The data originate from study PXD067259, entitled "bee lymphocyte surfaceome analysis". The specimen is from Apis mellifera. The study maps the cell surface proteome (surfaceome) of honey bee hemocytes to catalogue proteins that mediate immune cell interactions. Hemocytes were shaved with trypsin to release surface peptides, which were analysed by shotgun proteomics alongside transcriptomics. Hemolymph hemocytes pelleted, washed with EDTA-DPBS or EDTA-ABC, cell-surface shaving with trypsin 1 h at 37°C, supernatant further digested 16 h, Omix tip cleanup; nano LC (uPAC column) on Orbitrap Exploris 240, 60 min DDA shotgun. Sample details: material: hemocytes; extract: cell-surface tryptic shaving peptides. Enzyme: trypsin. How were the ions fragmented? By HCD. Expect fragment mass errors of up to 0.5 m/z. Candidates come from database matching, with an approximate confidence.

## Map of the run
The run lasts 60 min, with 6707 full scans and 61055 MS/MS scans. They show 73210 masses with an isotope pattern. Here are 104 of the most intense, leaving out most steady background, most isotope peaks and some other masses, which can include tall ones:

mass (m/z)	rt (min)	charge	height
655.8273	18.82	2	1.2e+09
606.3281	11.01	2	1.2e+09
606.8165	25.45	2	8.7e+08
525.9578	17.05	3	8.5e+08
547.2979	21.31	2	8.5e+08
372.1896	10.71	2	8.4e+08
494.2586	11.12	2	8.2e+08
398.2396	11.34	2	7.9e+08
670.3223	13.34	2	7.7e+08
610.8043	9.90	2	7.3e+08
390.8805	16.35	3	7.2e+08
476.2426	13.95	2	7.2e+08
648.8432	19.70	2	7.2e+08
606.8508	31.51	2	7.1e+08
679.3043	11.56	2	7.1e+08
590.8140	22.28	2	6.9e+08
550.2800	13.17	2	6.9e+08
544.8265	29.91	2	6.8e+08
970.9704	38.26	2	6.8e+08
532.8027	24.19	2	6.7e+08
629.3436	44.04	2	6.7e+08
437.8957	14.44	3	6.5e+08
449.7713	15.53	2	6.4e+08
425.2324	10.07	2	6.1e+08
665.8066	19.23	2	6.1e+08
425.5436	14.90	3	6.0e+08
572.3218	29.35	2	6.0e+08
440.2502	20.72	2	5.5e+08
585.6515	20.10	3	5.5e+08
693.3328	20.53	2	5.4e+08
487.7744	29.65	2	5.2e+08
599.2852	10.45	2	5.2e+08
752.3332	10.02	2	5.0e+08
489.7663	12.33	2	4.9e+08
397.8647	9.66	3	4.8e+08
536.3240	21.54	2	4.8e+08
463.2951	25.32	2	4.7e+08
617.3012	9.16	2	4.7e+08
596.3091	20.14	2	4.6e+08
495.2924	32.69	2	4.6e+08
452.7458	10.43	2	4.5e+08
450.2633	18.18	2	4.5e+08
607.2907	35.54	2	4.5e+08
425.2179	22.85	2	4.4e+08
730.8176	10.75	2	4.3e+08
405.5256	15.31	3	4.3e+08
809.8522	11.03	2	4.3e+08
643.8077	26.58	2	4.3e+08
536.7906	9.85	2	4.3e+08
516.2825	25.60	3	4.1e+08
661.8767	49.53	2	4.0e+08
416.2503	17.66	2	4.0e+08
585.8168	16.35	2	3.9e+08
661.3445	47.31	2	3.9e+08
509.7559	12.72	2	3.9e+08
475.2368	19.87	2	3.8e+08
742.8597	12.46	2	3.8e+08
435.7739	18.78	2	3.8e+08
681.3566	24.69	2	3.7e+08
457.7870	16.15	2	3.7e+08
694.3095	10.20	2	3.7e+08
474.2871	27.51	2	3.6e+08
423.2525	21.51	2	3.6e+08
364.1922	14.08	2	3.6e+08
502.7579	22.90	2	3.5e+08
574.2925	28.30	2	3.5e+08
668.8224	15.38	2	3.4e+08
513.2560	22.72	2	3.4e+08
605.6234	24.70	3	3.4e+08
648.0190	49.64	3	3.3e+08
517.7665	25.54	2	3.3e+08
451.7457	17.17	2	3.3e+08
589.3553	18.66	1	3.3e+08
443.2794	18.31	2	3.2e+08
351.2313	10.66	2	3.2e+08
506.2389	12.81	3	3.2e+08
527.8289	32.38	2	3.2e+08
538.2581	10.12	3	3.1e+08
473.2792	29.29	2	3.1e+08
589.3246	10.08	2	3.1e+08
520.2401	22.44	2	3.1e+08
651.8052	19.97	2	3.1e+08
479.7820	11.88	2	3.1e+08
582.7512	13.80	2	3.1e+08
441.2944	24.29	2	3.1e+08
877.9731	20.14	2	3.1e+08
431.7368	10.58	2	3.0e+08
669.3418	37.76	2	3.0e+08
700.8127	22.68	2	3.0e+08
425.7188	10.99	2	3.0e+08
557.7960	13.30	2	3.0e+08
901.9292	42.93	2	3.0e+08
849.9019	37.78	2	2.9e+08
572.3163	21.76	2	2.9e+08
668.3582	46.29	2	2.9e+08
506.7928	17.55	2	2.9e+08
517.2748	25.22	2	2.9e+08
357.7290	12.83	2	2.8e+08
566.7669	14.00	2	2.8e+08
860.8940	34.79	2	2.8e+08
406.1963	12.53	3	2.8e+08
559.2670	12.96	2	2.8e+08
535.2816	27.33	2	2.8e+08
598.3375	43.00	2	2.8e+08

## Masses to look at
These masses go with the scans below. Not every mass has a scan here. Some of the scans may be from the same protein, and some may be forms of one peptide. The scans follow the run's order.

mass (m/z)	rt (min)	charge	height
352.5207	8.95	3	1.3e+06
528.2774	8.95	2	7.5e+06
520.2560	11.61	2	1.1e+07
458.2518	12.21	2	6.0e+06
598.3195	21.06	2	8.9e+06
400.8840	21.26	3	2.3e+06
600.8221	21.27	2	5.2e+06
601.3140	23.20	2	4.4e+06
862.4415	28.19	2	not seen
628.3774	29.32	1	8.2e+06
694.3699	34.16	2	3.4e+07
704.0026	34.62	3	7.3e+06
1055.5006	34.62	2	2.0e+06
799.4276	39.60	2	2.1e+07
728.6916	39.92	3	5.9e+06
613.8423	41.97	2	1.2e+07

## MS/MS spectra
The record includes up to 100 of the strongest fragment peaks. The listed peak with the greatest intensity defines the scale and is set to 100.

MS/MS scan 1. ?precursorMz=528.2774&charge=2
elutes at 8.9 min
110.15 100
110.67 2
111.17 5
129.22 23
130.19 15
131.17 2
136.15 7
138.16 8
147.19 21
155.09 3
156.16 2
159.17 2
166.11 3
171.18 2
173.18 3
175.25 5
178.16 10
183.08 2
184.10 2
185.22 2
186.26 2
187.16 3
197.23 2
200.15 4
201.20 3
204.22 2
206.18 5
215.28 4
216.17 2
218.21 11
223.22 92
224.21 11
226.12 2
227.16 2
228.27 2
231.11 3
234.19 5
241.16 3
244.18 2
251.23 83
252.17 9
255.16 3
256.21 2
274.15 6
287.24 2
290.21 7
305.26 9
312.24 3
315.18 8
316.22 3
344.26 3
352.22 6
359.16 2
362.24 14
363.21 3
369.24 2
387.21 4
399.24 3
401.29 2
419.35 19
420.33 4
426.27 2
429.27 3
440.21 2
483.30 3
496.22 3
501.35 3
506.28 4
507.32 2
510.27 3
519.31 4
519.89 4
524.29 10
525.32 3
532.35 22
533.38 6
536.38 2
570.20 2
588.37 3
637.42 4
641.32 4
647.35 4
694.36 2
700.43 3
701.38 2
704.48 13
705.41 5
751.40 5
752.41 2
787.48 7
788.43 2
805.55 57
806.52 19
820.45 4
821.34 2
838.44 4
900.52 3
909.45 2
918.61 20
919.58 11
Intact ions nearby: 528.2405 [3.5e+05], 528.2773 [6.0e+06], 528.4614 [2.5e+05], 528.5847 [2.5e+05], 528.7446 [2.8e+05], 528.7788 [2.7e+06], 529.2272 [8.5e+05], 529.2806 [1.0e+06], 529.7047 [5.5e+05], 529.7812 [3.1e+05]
Peptide: HLTGDLGGSAK
Certainty: confident, 99%
Source protein: Isocitrate dehydrogenase [NAD] subunit, mitochondrial (409292, A0A7M7GW58)
Identified fragments: 147.19 = y1 +K, 218.21 = y2 +A, 305.26 = y3 +S, 362.24 = y4 +G, 419.35 = y5 +G, 532.35 = y6 +L, 647.35 = y7 +D, 704.48 = y8 +G, 805.55 = y9 +T, 918.61 = y10 +L, 251.23 = b2 +HL, 352.22 = b3 +T, 524.29 = b5 +GD, 637.42 = b6 +L, 694.36 = b7 +G, 751.40 = b8 +G, 838.44 = b9 +S, 909.45 = b10 +A, 129.22 = y1-H2O, 287.24 = y3-H2O, 401.29 = y5-H2O, 787.48 = y9-H2O, 900.52 = y10-H2O, 506.28 = b5-H2O, 820.45 = b9-H2O, 223.22 = a2, 363.21 = y4 isotope, 420.33 = y5 isotope, 525.32 = b5 isotope, 533.38 = y6 isotope, 705.41 = y8 isotope, 752.41 = b8 isotope, 806.52 = y9 isotope, 821.34 = b9-H2O isotope, 919.58 = y10 isotope

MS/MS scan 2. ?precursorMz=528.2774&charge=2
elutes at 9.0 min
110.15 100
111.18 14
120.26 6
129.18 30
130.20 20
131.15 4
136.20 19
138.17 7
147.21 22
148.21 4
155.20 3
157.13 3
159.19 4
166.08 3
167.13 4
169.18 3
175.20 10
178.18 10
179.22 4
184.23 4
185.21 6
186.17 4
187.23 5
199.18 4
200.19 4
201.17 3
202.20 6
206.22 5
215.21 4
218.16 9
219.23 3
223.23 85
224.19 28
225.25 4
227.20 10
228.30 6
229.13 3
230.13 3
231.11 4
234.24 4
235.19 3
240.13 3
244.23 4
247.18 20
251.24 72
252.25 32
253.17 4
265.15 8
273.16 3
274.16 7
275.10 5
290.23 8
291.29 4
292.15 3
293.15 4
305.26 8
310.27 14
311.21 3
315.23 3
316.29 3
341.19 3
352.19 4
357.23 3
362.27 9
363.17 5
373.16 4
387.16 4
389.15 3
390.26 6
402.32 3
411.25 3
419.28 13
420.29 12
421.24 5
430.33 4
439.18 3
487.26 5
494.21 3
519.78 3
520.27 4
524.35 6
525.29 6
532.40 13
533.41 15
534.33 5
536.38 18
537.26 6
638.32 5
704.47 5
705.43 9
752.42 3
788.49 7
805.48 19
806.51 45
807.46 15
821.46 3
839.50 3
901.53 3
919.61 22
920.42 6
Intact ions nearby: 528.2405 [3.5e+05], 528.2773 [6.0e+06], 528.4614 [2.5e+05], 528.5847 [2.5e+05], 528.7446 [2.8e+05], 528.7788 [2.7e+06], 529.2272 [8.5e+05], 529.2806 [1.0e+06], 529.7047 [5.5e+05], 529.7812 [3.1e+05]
The same precursor as scan 1 and at about the same time. Shared peaks include scan 1's y1, y2, y3, y4, y5, y6, y8 and y9.
Peptide: HLTGDLGGSAK
Certainty: confident, 99%
Source protein: Isocitrate dehydrogenase [NAD] subunit, mitochondrial (409292, A0A7M7GW58)
Identified fragments: 147.21 = y1 +K, 218.16 = y2 +A, 305.26 = y3 +S, 362.27 = y4 +G, 419.28 = y5 +G, 532.40 = y6 +L, 704.47 = y8 +GD, 805.48 = y9 +T, 251.24 = b2 +HL, 352.19 = b3 +T, 524.35 = b5 +GD, 129.18 = y1-H2O, 788.49 = y9-NH3, 901.53 = y10-NH3, 223.23 = a2

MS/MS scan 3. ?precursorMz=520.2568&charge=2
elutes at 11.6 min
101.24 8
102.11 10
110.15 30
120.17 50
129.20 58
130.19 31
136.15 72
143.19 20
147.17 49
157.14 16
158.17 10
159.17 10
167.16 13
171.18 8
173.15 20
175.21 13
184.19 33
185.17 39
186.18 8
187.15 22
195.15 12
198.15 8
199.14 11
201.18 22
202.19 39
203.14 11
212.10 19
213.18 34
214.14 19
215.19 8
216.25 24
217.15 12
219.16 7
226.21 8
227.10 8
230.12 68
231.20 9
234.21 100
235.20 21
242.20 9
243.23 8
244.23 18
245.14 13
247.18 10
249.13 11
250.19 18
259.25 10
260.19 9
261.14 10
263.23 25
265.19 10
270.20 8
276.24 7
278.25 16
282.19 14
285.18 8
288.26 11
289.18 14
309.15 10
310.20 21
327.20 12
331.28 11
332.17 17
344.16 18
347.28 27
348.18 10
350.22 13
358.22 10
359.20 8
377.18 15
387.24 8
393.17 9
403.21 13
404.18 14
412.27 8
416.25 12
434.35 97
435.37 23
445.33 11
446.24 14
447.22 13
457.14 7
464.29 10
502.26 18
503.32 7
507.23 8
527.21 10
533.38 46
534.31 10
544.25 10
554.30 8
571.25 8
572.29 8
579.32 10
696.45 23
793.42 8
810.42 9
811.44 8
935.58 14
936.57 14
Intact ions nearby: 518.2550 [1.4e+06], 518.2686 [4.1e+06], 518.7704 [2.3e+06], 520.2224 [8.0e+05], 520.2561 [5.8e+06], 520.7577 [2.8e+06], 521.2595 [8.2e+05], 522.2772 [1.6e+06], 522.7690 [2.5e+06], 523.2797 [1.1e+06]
Peptide: NDNYVSISK
Certainty: confident, 99%
Source protein: Thioredoxin domain-containing protein 5 homolog (LOC408557, A0A7M7R6I1)
Identified fragments: 147.17 = y1 +K, 234.21 = y2 +S, 347.28 = y3 +I, 434.35 = y4 +S, 533.38 = y5 +V, 696.45 = y6 +Y, 810.42 = y7 +N, 230.12 = b2 +ND, 344.16 = b3 +N, 507.23 = b4 +Y, 129.20 = y1-H2O, 416.25 = y4-H2O, 793.42 = y7-NH3, 212.10 = b2-H2O, 213.18 = b2-NH3, 327.20 = b3-NH3, 202.19 = a2, 136.15 = imm(Y), 435.37 = y4 isotope, 534.31 = y5 isotope

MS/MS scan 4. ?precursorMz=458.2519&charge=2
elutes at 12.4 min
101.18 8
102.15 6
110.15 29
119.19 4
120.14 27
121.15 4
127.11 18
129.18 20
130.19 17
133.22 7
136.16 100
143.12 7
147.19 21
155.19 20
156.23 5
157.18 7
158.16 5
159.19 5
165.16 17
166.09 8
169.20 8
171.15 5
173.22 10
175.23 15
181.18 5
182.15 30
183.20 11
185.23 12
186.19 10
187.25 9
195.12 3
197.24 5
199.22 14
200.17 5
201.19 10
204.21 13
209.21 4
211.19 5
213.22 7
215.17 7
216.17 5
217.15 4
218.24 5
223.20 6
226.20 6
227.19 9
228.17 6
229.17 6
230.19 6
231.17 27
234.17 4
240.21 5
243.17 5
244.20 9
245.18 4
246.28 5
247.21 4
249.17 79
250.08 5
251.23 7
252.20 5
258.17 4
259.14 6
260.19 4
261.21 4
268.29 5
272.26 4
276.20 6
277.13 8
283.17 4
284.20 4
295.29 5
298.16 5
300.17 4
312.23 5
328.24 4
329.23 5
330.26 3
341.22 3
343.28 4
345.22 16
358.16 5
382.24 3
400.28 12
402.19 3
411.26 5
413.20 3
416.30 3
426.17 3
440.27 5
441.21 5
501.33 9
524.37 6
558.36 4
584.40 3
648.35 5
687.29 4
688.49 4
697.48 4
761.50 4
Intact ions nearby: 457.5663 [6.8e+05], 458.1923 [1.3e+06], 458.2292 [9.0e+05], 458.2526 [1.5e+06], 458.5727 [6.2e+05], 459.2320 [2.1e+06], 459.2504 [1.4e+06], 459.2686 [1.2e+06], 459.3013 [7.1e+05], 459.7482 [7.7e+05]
Peptide: GPLM(+15.99)TPVGK
Certainty: probable, 85%
Source protein: Isocitrate dehydrogenase [NAD] subunit, mitochondrial (409292, A0A7M7GW58)
Identified fragments: 147.19 = y1 +K, 204.21 = y2 +G, 400.28 = y4 +PV, 501.33 = y5 +T, 648.35 = y6 +M(+15.99), 761.50 = y7 +L, 155.19 = b2 +GP, 268.29 = b3 +L, 129.18 = y1-H2O, 127.11 = a2, 240.21 = a3

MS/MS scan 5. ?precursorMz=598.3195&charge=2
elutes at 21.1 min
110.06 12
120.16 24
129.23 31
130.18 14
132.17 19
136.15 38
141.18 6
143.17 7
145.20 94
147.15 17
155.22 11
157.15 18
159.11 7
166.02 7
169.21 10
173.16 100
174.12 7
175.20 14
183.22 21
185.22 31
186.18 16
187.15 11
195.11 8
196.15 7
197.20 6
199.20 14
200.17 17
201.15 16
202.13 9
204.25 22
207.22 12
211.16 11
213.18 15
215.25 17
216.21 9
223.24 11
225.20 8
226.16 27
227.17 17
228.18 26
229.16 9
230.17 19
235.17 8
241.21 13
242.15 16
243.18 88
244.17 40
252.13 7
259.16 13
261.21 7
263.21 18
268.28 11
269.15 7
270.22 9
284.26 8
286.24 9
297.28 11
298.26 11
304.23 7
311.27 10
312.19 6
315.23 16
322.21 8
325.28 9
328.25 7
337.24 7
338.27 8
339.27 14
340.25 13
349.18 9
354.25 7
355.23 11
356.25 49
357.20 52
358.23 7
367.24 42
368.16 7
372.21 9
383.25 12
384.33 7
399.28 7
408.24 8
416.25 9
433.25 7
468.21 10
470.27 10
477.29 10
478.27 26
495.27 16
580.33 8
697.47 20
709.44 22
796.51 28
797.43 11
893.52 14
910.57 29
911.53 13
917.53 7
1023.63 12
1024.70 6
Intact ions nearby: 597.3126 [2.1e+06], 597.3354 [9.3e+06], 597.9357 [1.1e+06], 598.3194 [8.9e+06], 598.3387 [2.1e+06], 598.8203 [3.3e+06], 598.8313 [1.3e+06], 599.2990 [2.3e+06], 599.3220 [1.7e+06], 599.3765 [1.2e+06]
Peptide: TALNSLTQYGK
Certainty: confident, 99%
Source protein: Triokinase/FMN cyclase (413697, A0A7M7R9E1)
Identified fragments: 147.15 = y1 +K, 204.25 = y2 +G, 367.24 = y3 +Y, 495.27 = y4 +Q, 709.44 = y6 +LT, 355.23 = y6^2+, 796.51 = y7 +S, 910.57 = y8 +N, 1023.63 = y9 +L, 173.16 = b2 +TA, 286.24 = b3 +L, 129.23 = y1-H2O, 477.29 = y4-H2O, 478.27 = y4-NH3, 893.52 = y8-NH3, 155.22 = b2-H2O, 268.28 = b3-H2O, 383.25 = b4-NH3, 470.27 = b5-NH3, 145.20 = a2, 372.21 = a4, 136.15 = imm(Y), 368.16 = y3 isotope, 797.43 = y7 isotope, 911.53 = y8 isotope, 1024.70 = y9 isotope

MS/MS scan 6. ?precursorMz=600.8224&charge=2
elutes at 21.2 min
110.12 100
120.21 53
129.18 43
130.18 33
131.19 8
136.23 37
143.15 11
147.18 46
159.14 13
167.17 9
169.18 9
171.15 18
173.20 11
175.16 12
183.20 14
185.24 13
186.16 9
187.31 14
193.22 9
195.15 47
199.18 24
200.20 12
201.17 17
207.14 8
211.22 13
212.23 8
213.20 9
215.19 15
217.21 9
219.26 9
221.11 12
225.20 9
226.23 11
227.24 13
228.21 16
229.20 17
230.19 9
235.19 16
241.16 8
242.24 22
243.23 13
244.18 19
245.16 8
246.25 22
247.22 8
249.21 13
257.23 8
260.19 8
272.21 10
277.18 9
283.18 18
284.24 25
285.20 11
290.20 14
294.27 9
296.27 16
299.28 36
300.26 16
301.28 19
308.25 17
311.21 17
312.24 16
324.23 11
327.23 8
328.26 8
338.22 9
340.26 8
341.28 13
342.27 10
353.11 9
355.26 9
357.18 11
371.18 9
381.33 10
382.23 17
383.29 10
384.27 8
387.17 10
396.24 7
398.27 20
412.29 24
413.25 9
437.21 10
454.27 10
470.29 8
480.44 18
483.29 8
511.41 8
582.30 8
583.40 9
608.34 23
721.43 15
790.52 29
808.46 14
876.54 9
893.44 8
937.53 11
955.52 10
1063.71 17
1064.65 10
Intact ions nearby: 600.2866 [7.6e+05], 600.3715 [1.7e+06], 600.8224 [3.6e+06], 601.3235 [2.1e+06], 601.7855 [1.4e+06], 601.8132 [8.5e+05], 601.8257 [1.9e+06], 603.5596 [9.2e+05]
Peptide: HGIENGISFVK
Certainty: confident, 99%
Source protein: Thioredoxin domain-containing protein 5 homolog (LOC408557, A0A7M7R6I1)
Identified fragments: 147.18 = y1 +K, 246.25 = y2 +V, 480.44 = y4 +SF, 893.44 = y8, 1063.71 = y10 +GI, 195.15 = b2 +HG, 308.25 = b3 +I, 437.21 = b4 +E, 608.34 = b6 +NG, 721.43 = b7 +I, 808.46 = b8 +S, 955.52 = b9 +F, 129.18 = y1-H2O, 228.21 = y2-H2O, 229.20 = y2-NH3, 876.54 = y8-NH3, 290.20 = b3-H2O, 937.53 = b9-H2O, 167.17 = a2, 120.21 = imm(F), 1064.65 = y10 isotope

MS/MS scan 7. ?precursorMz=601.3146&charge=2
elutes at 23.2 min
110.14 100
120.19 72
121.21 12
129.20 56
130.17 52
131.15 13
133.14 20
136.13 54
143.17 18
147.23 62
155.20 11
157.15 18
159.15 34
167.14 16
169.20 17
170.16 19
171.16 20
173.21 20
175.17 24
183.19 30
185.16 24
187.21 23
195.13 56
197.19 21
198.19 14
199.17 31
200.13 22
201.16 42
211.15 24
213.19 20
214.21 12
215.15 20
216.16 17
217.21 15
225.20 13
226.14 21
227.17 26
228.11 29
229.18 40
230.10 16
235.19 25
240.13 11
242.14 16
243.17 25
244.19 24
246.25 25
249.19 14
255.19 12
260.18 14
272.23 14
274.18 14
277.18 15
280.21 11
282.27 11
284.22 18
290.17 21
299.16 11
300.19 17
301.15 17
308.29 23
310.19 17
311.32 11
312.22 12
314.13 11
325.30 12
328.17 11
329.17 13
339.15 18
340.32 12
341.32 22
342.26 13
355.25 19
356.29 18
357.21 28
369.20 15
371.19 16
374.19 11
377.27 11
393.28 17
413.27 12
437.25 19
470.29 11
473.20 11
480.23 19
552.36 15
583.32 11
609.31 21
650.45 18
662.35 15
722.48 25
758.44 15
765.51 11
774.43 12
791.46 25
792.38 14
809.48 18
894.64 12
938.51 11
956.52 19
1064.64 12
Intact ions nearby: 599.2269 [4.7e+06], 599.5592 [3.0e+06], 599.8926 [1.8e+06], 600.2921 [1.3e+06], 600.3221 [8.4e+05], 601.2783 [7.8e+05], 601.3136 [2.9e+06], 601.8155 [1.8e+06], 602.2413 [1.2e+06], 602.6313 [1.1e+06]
Relative to scan 6, this peptide measures about 0.98 Da heavier. Recurring here: scan 6's b2, b3, b4, y1, y2 and y4.
Peptide: HGIEN(+0.98)GISFVK
Certainty: confident, 99%
Source protein: Thioredoxin domain-containing protein 5 homolog (LOC408557, A0A7M7R6I1)
Identified fragments: 147.23 = y1 +K, 246.25 = y2 +V, 393.28 = y3 +F, 480.23 = y4 +S, 650.45 = y6 +GI, 765.51 = y7 +N(+0.98), 894.64 = y8 +E, 1064.64 = y10 +GI, 195.13 = b2 +HG, 308.29 = b3 +I, 437.25 = b4 +E, 552.36 = b5 +N(+0.98), 609.31 = b6 +G, 722.48 = b7 +I, 809.48 = b8 +S, 956.52 = b9 +F, 129.20 = y1-H2O, 290.17 = b3-H2O, 791.46 = b8-H2O, 938.51 = b9-H2O, 167.14 = a2, 280.21 = a3, 120.19 = imm(F), 792.38 = b8-H2O isotope

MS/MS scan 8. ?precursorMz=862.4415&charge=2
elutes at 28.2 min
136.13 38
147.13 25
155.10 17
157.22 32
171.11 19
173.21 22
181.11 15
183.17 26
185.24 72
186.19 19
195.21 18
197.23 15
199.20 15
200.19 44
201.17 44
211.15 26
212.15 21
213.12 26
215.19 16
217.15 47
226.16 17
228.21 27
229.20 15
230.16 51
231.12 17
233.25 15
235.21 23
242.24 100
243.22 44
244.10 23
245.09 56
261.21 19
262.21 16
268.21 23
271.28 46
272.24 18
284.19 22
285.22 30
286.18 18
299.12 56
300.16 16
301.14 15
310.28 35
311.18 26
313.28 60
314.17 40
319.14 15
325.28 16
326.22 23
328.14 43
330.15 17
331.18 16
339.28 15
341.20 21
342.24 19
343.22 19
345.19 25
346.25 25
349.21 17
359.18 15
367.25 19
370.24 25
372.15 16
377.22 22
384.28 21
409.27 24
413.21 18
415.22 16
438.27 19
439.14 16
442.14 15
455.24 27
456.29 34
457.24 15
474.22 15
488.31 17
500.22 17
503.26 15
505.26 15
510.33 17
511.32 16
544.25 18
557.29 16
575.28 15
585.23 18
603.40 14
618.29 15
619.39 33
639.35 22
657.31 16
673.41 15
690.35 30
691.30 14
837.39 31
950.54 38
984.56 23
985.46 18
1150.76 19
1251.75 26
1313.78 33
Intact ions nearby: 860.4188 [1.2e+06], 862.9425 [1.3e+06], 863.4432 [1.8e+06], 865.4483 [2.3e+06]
Peptide: IAGAVAEEGSSLETVYK
Certainty: probable, 90%
Source protein: Triokinase/FMN cyclase (413697, A0A7M7R9E1)
Identified fragments: 147.13 = y1 +K, 310.28 = y2 +Y, 409.27 = y3 +V, 510.33 = y4 +T, 639.35 = y5 +E, 185.24 = b2 +IA, 242.24 = b3 +G, 313.28 = b4 +A, 157.22 = a2, 384.28 = a5, 136.13 = imm(Y)

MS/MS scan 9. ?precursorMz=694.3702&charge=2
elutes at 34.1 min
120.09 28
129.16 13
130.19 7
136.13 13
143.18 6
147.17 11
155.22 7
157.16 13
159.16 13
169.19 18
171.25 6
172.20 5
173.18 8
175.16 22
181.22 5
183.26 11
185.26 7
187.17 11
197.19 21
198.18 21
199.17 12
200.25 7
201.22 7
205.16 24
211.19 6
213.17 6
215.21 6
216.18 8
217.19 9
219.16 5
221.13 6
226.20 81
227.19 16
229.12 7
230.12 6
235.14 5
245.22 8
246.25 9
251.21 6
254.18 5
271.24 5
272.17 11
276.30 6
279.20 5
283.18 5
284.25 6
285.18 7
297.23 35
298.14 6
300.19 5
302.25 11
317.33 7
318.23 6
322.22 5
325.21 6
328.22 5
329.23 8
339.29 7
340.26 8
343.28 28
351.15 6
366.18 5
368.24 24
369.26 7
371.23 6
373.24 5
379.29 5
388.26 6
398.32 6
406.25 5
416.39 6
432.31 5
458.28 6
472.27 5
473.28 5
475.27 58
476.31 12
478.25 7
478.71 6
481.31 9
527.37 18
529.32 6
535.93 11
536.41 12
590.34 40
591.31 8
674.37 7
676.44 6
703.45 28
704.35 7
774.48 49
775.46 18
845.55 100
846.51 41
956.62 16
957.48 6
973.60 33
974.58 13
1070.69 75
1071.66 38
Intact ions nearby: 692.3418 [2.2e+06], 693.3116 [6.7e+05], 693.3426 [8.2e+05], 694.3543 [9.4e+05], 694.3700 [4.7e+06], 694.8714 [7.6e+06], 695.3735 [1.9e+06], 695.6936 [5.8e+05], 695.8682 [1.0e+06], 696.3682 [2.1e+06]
Peptide: FGIPQAAIDSVNR
Certainty: confident, 99%
Source protein: Isocitrate dehydrogenase [NAD] subunit, mitochondrial (409292, A0A7M7GW58)
Identified fragments: 175.16 = y1 +R, 388.26 = y3 +VN, 475.27 = y4 +S, 590.34 = y5 +D, 703.45 = y6 +I, 774.48 = y7 +A, 845.55 = y8 +A, 973.60 = y9 +Q, 1070.69 = y10 +P, 535.93 = y10^2+, 205.16 = b2 +FG, 157.16 = y1-H2O, 271.24 = y2-H2O, 272.17 = y2-NH3, 371.23 = y3-NH3, 458.28 = y4-NH3, 956.62 = y9-NH3, 187.17 = b2-H2O, 300.19 = b3-H2O, 476.31 = y4 isotope, 591.31 = y5 isotope, 704.35 = y6 isotope, 775.46 = y7 isotope, 846.51 = y8 isotope, 957.48 = y9-NH3 isotope, 974.58 = y9 isotope, 1071.66 = y10 isotope

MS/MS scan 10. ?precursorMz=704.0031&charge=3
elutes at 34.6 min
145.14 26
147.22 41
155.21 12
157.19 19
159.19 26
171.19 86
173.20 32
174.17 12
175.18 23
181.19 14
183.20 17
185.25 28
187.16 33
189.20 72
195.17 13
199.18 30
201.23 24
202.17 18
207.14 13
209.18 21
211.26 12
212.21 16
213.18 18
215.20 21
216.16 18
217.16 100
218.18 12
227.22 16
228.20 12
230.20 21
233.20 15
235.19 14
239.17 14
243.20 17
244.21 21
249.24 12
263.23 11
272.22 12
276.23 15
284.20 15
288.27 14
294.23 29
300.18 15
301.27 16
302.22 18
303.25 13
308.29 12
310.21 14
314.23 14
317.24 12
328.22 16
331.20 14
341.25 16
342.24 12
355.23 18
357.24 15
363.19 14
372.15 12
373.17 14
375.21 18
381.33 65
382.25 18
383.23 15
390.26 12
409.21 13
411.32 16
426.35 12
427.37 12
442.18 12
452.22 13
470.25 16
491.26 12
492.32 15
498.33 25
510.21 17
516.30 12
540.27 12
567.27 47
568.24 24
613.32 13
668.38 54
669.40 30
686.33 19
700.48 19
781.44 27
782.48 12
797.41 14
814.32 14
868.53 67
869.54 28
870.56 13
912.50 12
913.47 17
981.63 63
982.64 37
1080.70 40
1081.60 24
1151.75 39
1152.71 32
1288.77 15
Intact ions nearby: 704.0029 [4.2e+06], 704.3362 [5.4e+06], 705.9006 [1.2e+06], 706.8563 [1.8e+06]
Peptide: TDNSDSTTHAVLSLTGESFK
Certainty: confident, 99%
Source protein: Thioredoxin domain-containing protein 5 homolog (LOC408557, A0A7M7R6I1)
Identified fragments: 147.22 = y1 +K, 294.23 = y2 +F, 381.33 = y3 +S, 510.21 = y4 +E, 567.27 = y5 +G, 668.38 = y6 +T, 781.44 = y7 +L, 868.53 = y8 +S, 981.63 = y9 +L, 1080.70 = y10 +V, 1151.75 = y11 +A, 1288.77 = y12 +H, 217.16 = b2 +TD, 331.20 = b3 +N, 276.23 = y2-H2O, 492.32 = y4-H2O, 199.18 = b2-H2O, 189.20 = a2, 390.26 = a4, 382.25 = y3 isotope, 669.40 = y6 isotope, 782.48 = y7 isotope, 869.54 = y8 isotope, 1081.60 = y10 isotope, 1152.71 = y11 isotope

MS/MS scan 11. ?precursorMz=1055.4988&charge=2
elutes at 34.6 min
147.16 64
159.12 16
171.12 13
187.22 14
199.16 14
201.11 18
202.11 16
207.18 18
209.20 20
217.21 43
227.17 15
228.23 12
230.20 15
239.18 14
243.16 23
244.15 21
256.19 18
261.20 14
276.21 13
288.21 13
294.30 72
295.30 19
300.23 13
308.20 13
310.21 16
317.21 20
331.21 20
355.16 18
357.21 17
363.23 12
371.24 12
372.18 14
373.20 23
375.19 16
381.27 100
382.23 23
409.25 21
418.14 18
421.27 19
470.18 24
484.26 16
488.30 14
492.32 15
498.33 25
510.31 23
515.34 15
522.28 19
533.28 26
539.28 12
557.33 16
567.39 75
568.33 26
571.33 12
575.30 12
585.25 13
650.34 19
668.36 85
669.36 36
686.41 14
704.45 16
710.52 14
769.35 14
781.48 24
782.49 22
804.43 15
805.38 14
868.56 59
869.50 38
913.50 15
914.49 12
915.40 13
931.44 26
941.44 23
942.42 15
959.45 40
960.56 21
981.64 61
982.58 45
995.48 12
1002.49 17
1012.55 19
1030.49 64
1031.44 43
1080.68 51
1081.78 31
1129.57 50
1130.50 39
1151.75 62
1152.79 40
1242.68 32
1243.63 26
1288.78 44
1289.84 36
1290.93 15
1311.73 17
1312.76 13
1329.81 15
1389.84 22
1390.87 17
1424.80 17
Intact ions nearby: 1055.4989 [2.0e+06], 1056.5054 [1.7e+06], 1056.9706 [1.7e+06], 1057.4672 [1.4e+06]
Same neutral mass as scan 10, in a different charge state and at about the same time. Recurring here: that scan's y5, y6, y7, y8, y9, y10, y11 and y12.
Peptide: TDNSDSTTHAVLSLTGESFK
Certainty: confident, 99%
Source protein: Thioredoxin domain-containing protein 5 homolog (LOC408557, A0A7M7R6I1)
Identified fragments: 147.16 = y1 +K, 294.30 = y2 +F, 381.27 = y3 +S, 510.31 = y4 +E, 567.39 = y5 +G, 668.36 = y6 +T, 781.48 = y7 +L, 868.56 = y8 +S, 981.64 = y9 +L, 1080.68 = y10 +V, 1151.75 = y11 +A, 1288.78 = y12 +H, 1389.84 = y13 +T, 217.21 = b2 +TD, 331.21 = b3 +N, 418.14 = b4 +S, 533.28 = b5 +D, 959.45 = b9, 1030.49 = b10 +A, 1129.57 = b11 +V, 1242.68 = b12 +L, 1329.81 = b13 +S, 276.21 = y2-H2O, 492.32 = y4-H2O, 199.16 = b2-H2O, 515.34 = b5-H2O, 804.43 = b8-H2O, 941.44 = b9-H2O, 1012.55 = b10-H2O, 1311.73 = b13-H2O, 1424.80 = b14-H2O, 931.44 = a9, 382.23 = y3 isotope, 568.33 = y5 isotope, 669.36 = y6 isotope, 869.50 = y8 isotope, 960.56 = b9 isotope, 982.58 = y9 isotope, 1031.44 = b10 isotope, 1081.78 = y10 isotope, 1130.50 = b11 isotope, 1152.79 = y11 isotope, 1243.63 = b12 isotope, 1289.84 = y12 isotope, 1312.76 = b13-H2O isotope, 1390.87 = y13 isotope

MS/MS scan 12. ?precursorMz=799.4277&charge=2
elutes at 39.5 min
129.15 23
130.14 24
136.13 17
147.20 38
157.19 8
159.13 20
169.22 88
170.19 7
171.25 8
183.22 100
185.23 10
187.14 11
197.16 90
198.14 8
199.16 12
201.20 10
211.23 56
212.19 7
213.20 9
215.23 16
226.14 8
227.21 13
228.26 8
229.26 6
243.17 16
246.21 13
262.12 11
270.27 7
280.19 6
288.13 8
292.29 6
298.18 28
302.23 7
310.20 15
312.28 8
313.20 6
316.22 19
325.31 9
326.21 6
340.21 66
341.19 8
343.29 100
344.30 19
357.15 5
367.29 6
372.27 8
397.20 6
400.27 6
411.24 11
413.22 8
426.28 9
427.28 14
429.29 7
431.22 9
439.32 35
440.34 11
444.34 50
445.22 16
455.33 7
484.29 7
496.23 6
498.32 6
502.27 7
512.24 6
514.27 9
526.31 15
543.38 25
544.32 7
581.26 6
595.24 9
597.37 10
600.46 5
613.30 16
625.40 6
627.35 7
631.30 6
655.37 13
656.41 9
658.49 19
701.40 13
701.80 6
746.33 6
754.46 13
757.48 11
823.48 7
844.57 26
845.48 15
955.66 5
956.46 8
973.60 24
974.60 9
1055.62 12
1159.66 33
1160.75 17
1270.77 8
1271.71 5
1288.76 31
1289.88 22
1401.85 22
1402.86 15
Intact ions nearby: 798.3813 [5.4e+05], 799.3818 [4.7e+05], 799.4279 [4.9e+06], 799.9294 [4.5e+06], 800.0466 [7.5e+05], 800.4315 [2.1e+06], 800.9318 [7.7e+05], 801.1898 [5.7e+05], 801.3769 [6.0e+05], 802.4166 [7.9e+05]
Peptide: VPIEWESVDVTPVK
Certainty: confident, 99%
Source protein: Isocitrate dehydrogenase [NAD] subunit, mitochondrial (409292, A0A7M7GW58)
Identified fragments: 147.20 = y1 +K, 246.21 = y2 +V, 343.29 = y3 +P, 444.34 = y4 +T, 543.38 = y5 +V, 658.49 = y6 +D, 757.48 = y7 +V, 844.57 = y8 +S, 973.60 = y9 +E, 1159.66 = y10 +W, 1288.76 = y11 +E, 1401.85 = y12 +I, 701.40 = y12^2+, 197.16 = b2 +VP, 310.20 = b3 +I, 439.32 = b4 +E, 625.40 = b5 +W, 754.46 = b6 +E, 1055.62 = b9 +SVD, 129.15 = y1-H2O, 130.14 = y1-NH3, 325.31 = y3-H2O, 427.28 = y4-NH3, 526.31 = y5-NH3, 955.66 = y9-H2O, 1270.77 = y11-H2O, 292.29 = b3-H2O, 823.48 = b7-H2O, 169.22 = a2, 411.24 = a4, 597.37 = a5, 159.13 = imm(W), 440.34 = b4 isotope, 445.22 = y4 isotope, 544.32 = y5 isotope, 845.48 = y8 isotope, 974.60 = y9 isotope, 1160.75 = y10 isotope, 1289.88 = y11 isotope, 1402.86 = y12 isotope

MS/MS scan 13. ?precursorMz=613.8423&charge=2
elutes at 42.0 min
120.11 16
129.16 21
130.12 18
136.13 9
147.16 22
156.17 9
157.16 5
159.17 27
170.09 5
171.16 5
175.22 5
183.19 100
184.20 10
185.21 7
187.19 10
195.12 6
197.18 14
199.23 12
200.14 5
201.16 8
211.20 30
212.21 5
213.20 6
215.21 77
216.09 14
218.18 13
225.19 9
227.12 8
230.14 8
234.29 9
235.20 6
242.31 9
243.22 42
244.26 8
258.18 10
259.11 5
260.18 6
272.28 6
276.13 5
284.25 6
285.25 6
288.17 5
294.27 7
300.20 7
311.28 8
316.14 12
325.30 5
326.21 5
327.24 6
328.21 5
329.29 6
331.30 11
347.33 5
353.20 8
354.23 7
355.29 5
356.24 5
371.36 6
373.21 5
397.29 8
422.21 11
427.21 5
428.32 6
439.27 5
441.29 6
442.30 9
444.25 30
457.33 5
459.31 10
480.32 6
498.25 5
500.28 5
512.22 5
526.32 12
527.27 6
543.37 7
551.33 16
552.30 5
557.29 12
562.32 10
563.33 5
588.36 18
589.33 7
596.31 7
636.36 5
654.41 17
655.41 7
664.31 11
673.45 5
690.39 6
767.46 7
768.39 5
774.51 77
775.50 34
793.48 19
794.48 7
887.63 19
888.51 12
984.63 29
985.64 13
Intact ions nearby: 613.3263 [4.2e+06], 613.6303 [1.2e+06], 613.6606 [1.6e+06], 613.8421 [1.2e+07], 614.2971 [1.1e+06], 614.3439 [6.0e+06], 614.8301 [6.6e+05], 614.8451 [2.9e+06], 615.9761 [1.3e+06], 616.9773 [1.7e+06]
Peptide: LEPIWEQIAK
Certainty: confident, 99%
Source protein: Thioredoxin domain-containing protein 5 homolog (LOC408557, A0A7M7R6I1)
Identified fragments: 147.16 = y1 +K, 218.18 = y2 +A, 331.30 = y3 +I, 459.31 = y4 +Q, 588.36 = y5 +E, 774.51 = y6 +W, 887.63 = y7 +I, 444.25 = y7^2+, 984.63 = y8 +P, 557.29 = y9^2+ +E, 243.22 = b2 +LE, 129.16 = y1-H2O, 201.16 = y2-NH3, 442.30 = y4-NH3, 225.19 = b2-H2O, 215.21 = a2, 159.17 = imm(W), 589.33 = y5 isotope, 775.50 = y6 isotope, 888.51 = y7 isotope, 985.64 = y8 isotope

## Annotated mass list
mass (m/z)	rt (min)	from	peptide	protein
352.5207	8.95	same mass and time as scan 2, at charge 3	HLTGDLGGSAK	Isocitrate dehydrogenase [NAD] subunit, mitochondrial (A0A7M7GW58)
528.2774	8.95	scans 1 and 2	HLTGDLGGSAK	Isocitrate dehydrogenase [NAD] subunit, mitochondrial (A0A7M7GW58)
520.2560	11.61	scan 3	NDNYVSISK	Thioredoxin domain-containing protein 5 homolog (A0A7M7R6I1)
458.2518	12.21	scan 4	GPLM(+15.99)TPVGK	Isocitrate dehydrogenase [NAD] subunit, mitochondrial (A0A7M7GW58)
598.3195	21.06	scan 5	TALNSLTQYGK	Triokinase/FMN cyclase (A0A7M7R9E1)
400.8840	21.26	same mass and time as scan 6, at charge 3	HGIENGISFVK	Thioredoxin domain-containing protein 5 homolog (A0A7M7R6I1)
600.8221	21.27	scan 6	HGIENGISFVK	Thioredoxin domain-containing protein 5 homolog (A0A7M7R6I1)
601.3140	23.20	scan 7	HGIEN(+0.98)GISFVK	Thioredoxin domain-containing protein 5 homolog (A0A7M7R6I1)
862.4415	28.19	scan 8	IAGAVAEEGSSLETVYK	Triokinase/FMN cyclase (A0A7M7R9E1)
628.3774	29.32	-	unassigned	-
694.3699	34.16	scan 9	FGIPQAAIDSVNR	Isocitrate dehydrogenase [NAD] subunit, mitochondrial (A0A7M7GW58)
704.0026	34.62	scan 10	TDNSDSTTHAVLSLTGESFK	Thioredoxin domain-containing protein 5 homolog (A0A7M7R6I1)
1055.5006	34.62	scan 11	TDNSDSTTHAVLSLTGESFK	Thioredoxin domain-containing protein 5 homolog (A0A7M7R6I1)
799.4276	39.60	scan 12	VPIEWESVDVTPVK	Isocitrate dehydrogenase [NAD] subunit, mitochondrial (A0A7M7GW58)
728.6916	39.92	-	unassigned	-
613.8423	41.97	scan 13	LEPIWEQIAK	Thioredoxin domain-containing protein 5 homolog (A0A7M7R6I1)

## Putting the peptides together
- Scans 1, 2, 4, 9 and 12: 4 peptides of Isocitrate dehydrogenase [NAD] subunit, mitochondrial (409292, A0A7M7GW58). These scans cover residues 51-64, 70-82, 89-97 and 331-341 of its 358 residues.
- Scans 3, 6, 7, 10, 11 and 13: 4 peptides of Thioredoxin domain-containing protein 5 homolog (LOC408557, A0A7M7R6I1). These scans cover residues 66-75, 204-212 and 273-303 of its 394 residues.
- Scans 5 and 8: 2 peptides of Triokinase/FMN cyclase (413697, A0A7M7R9E1). These scans cover residues 210-226 and 526-536 of its 627 residues.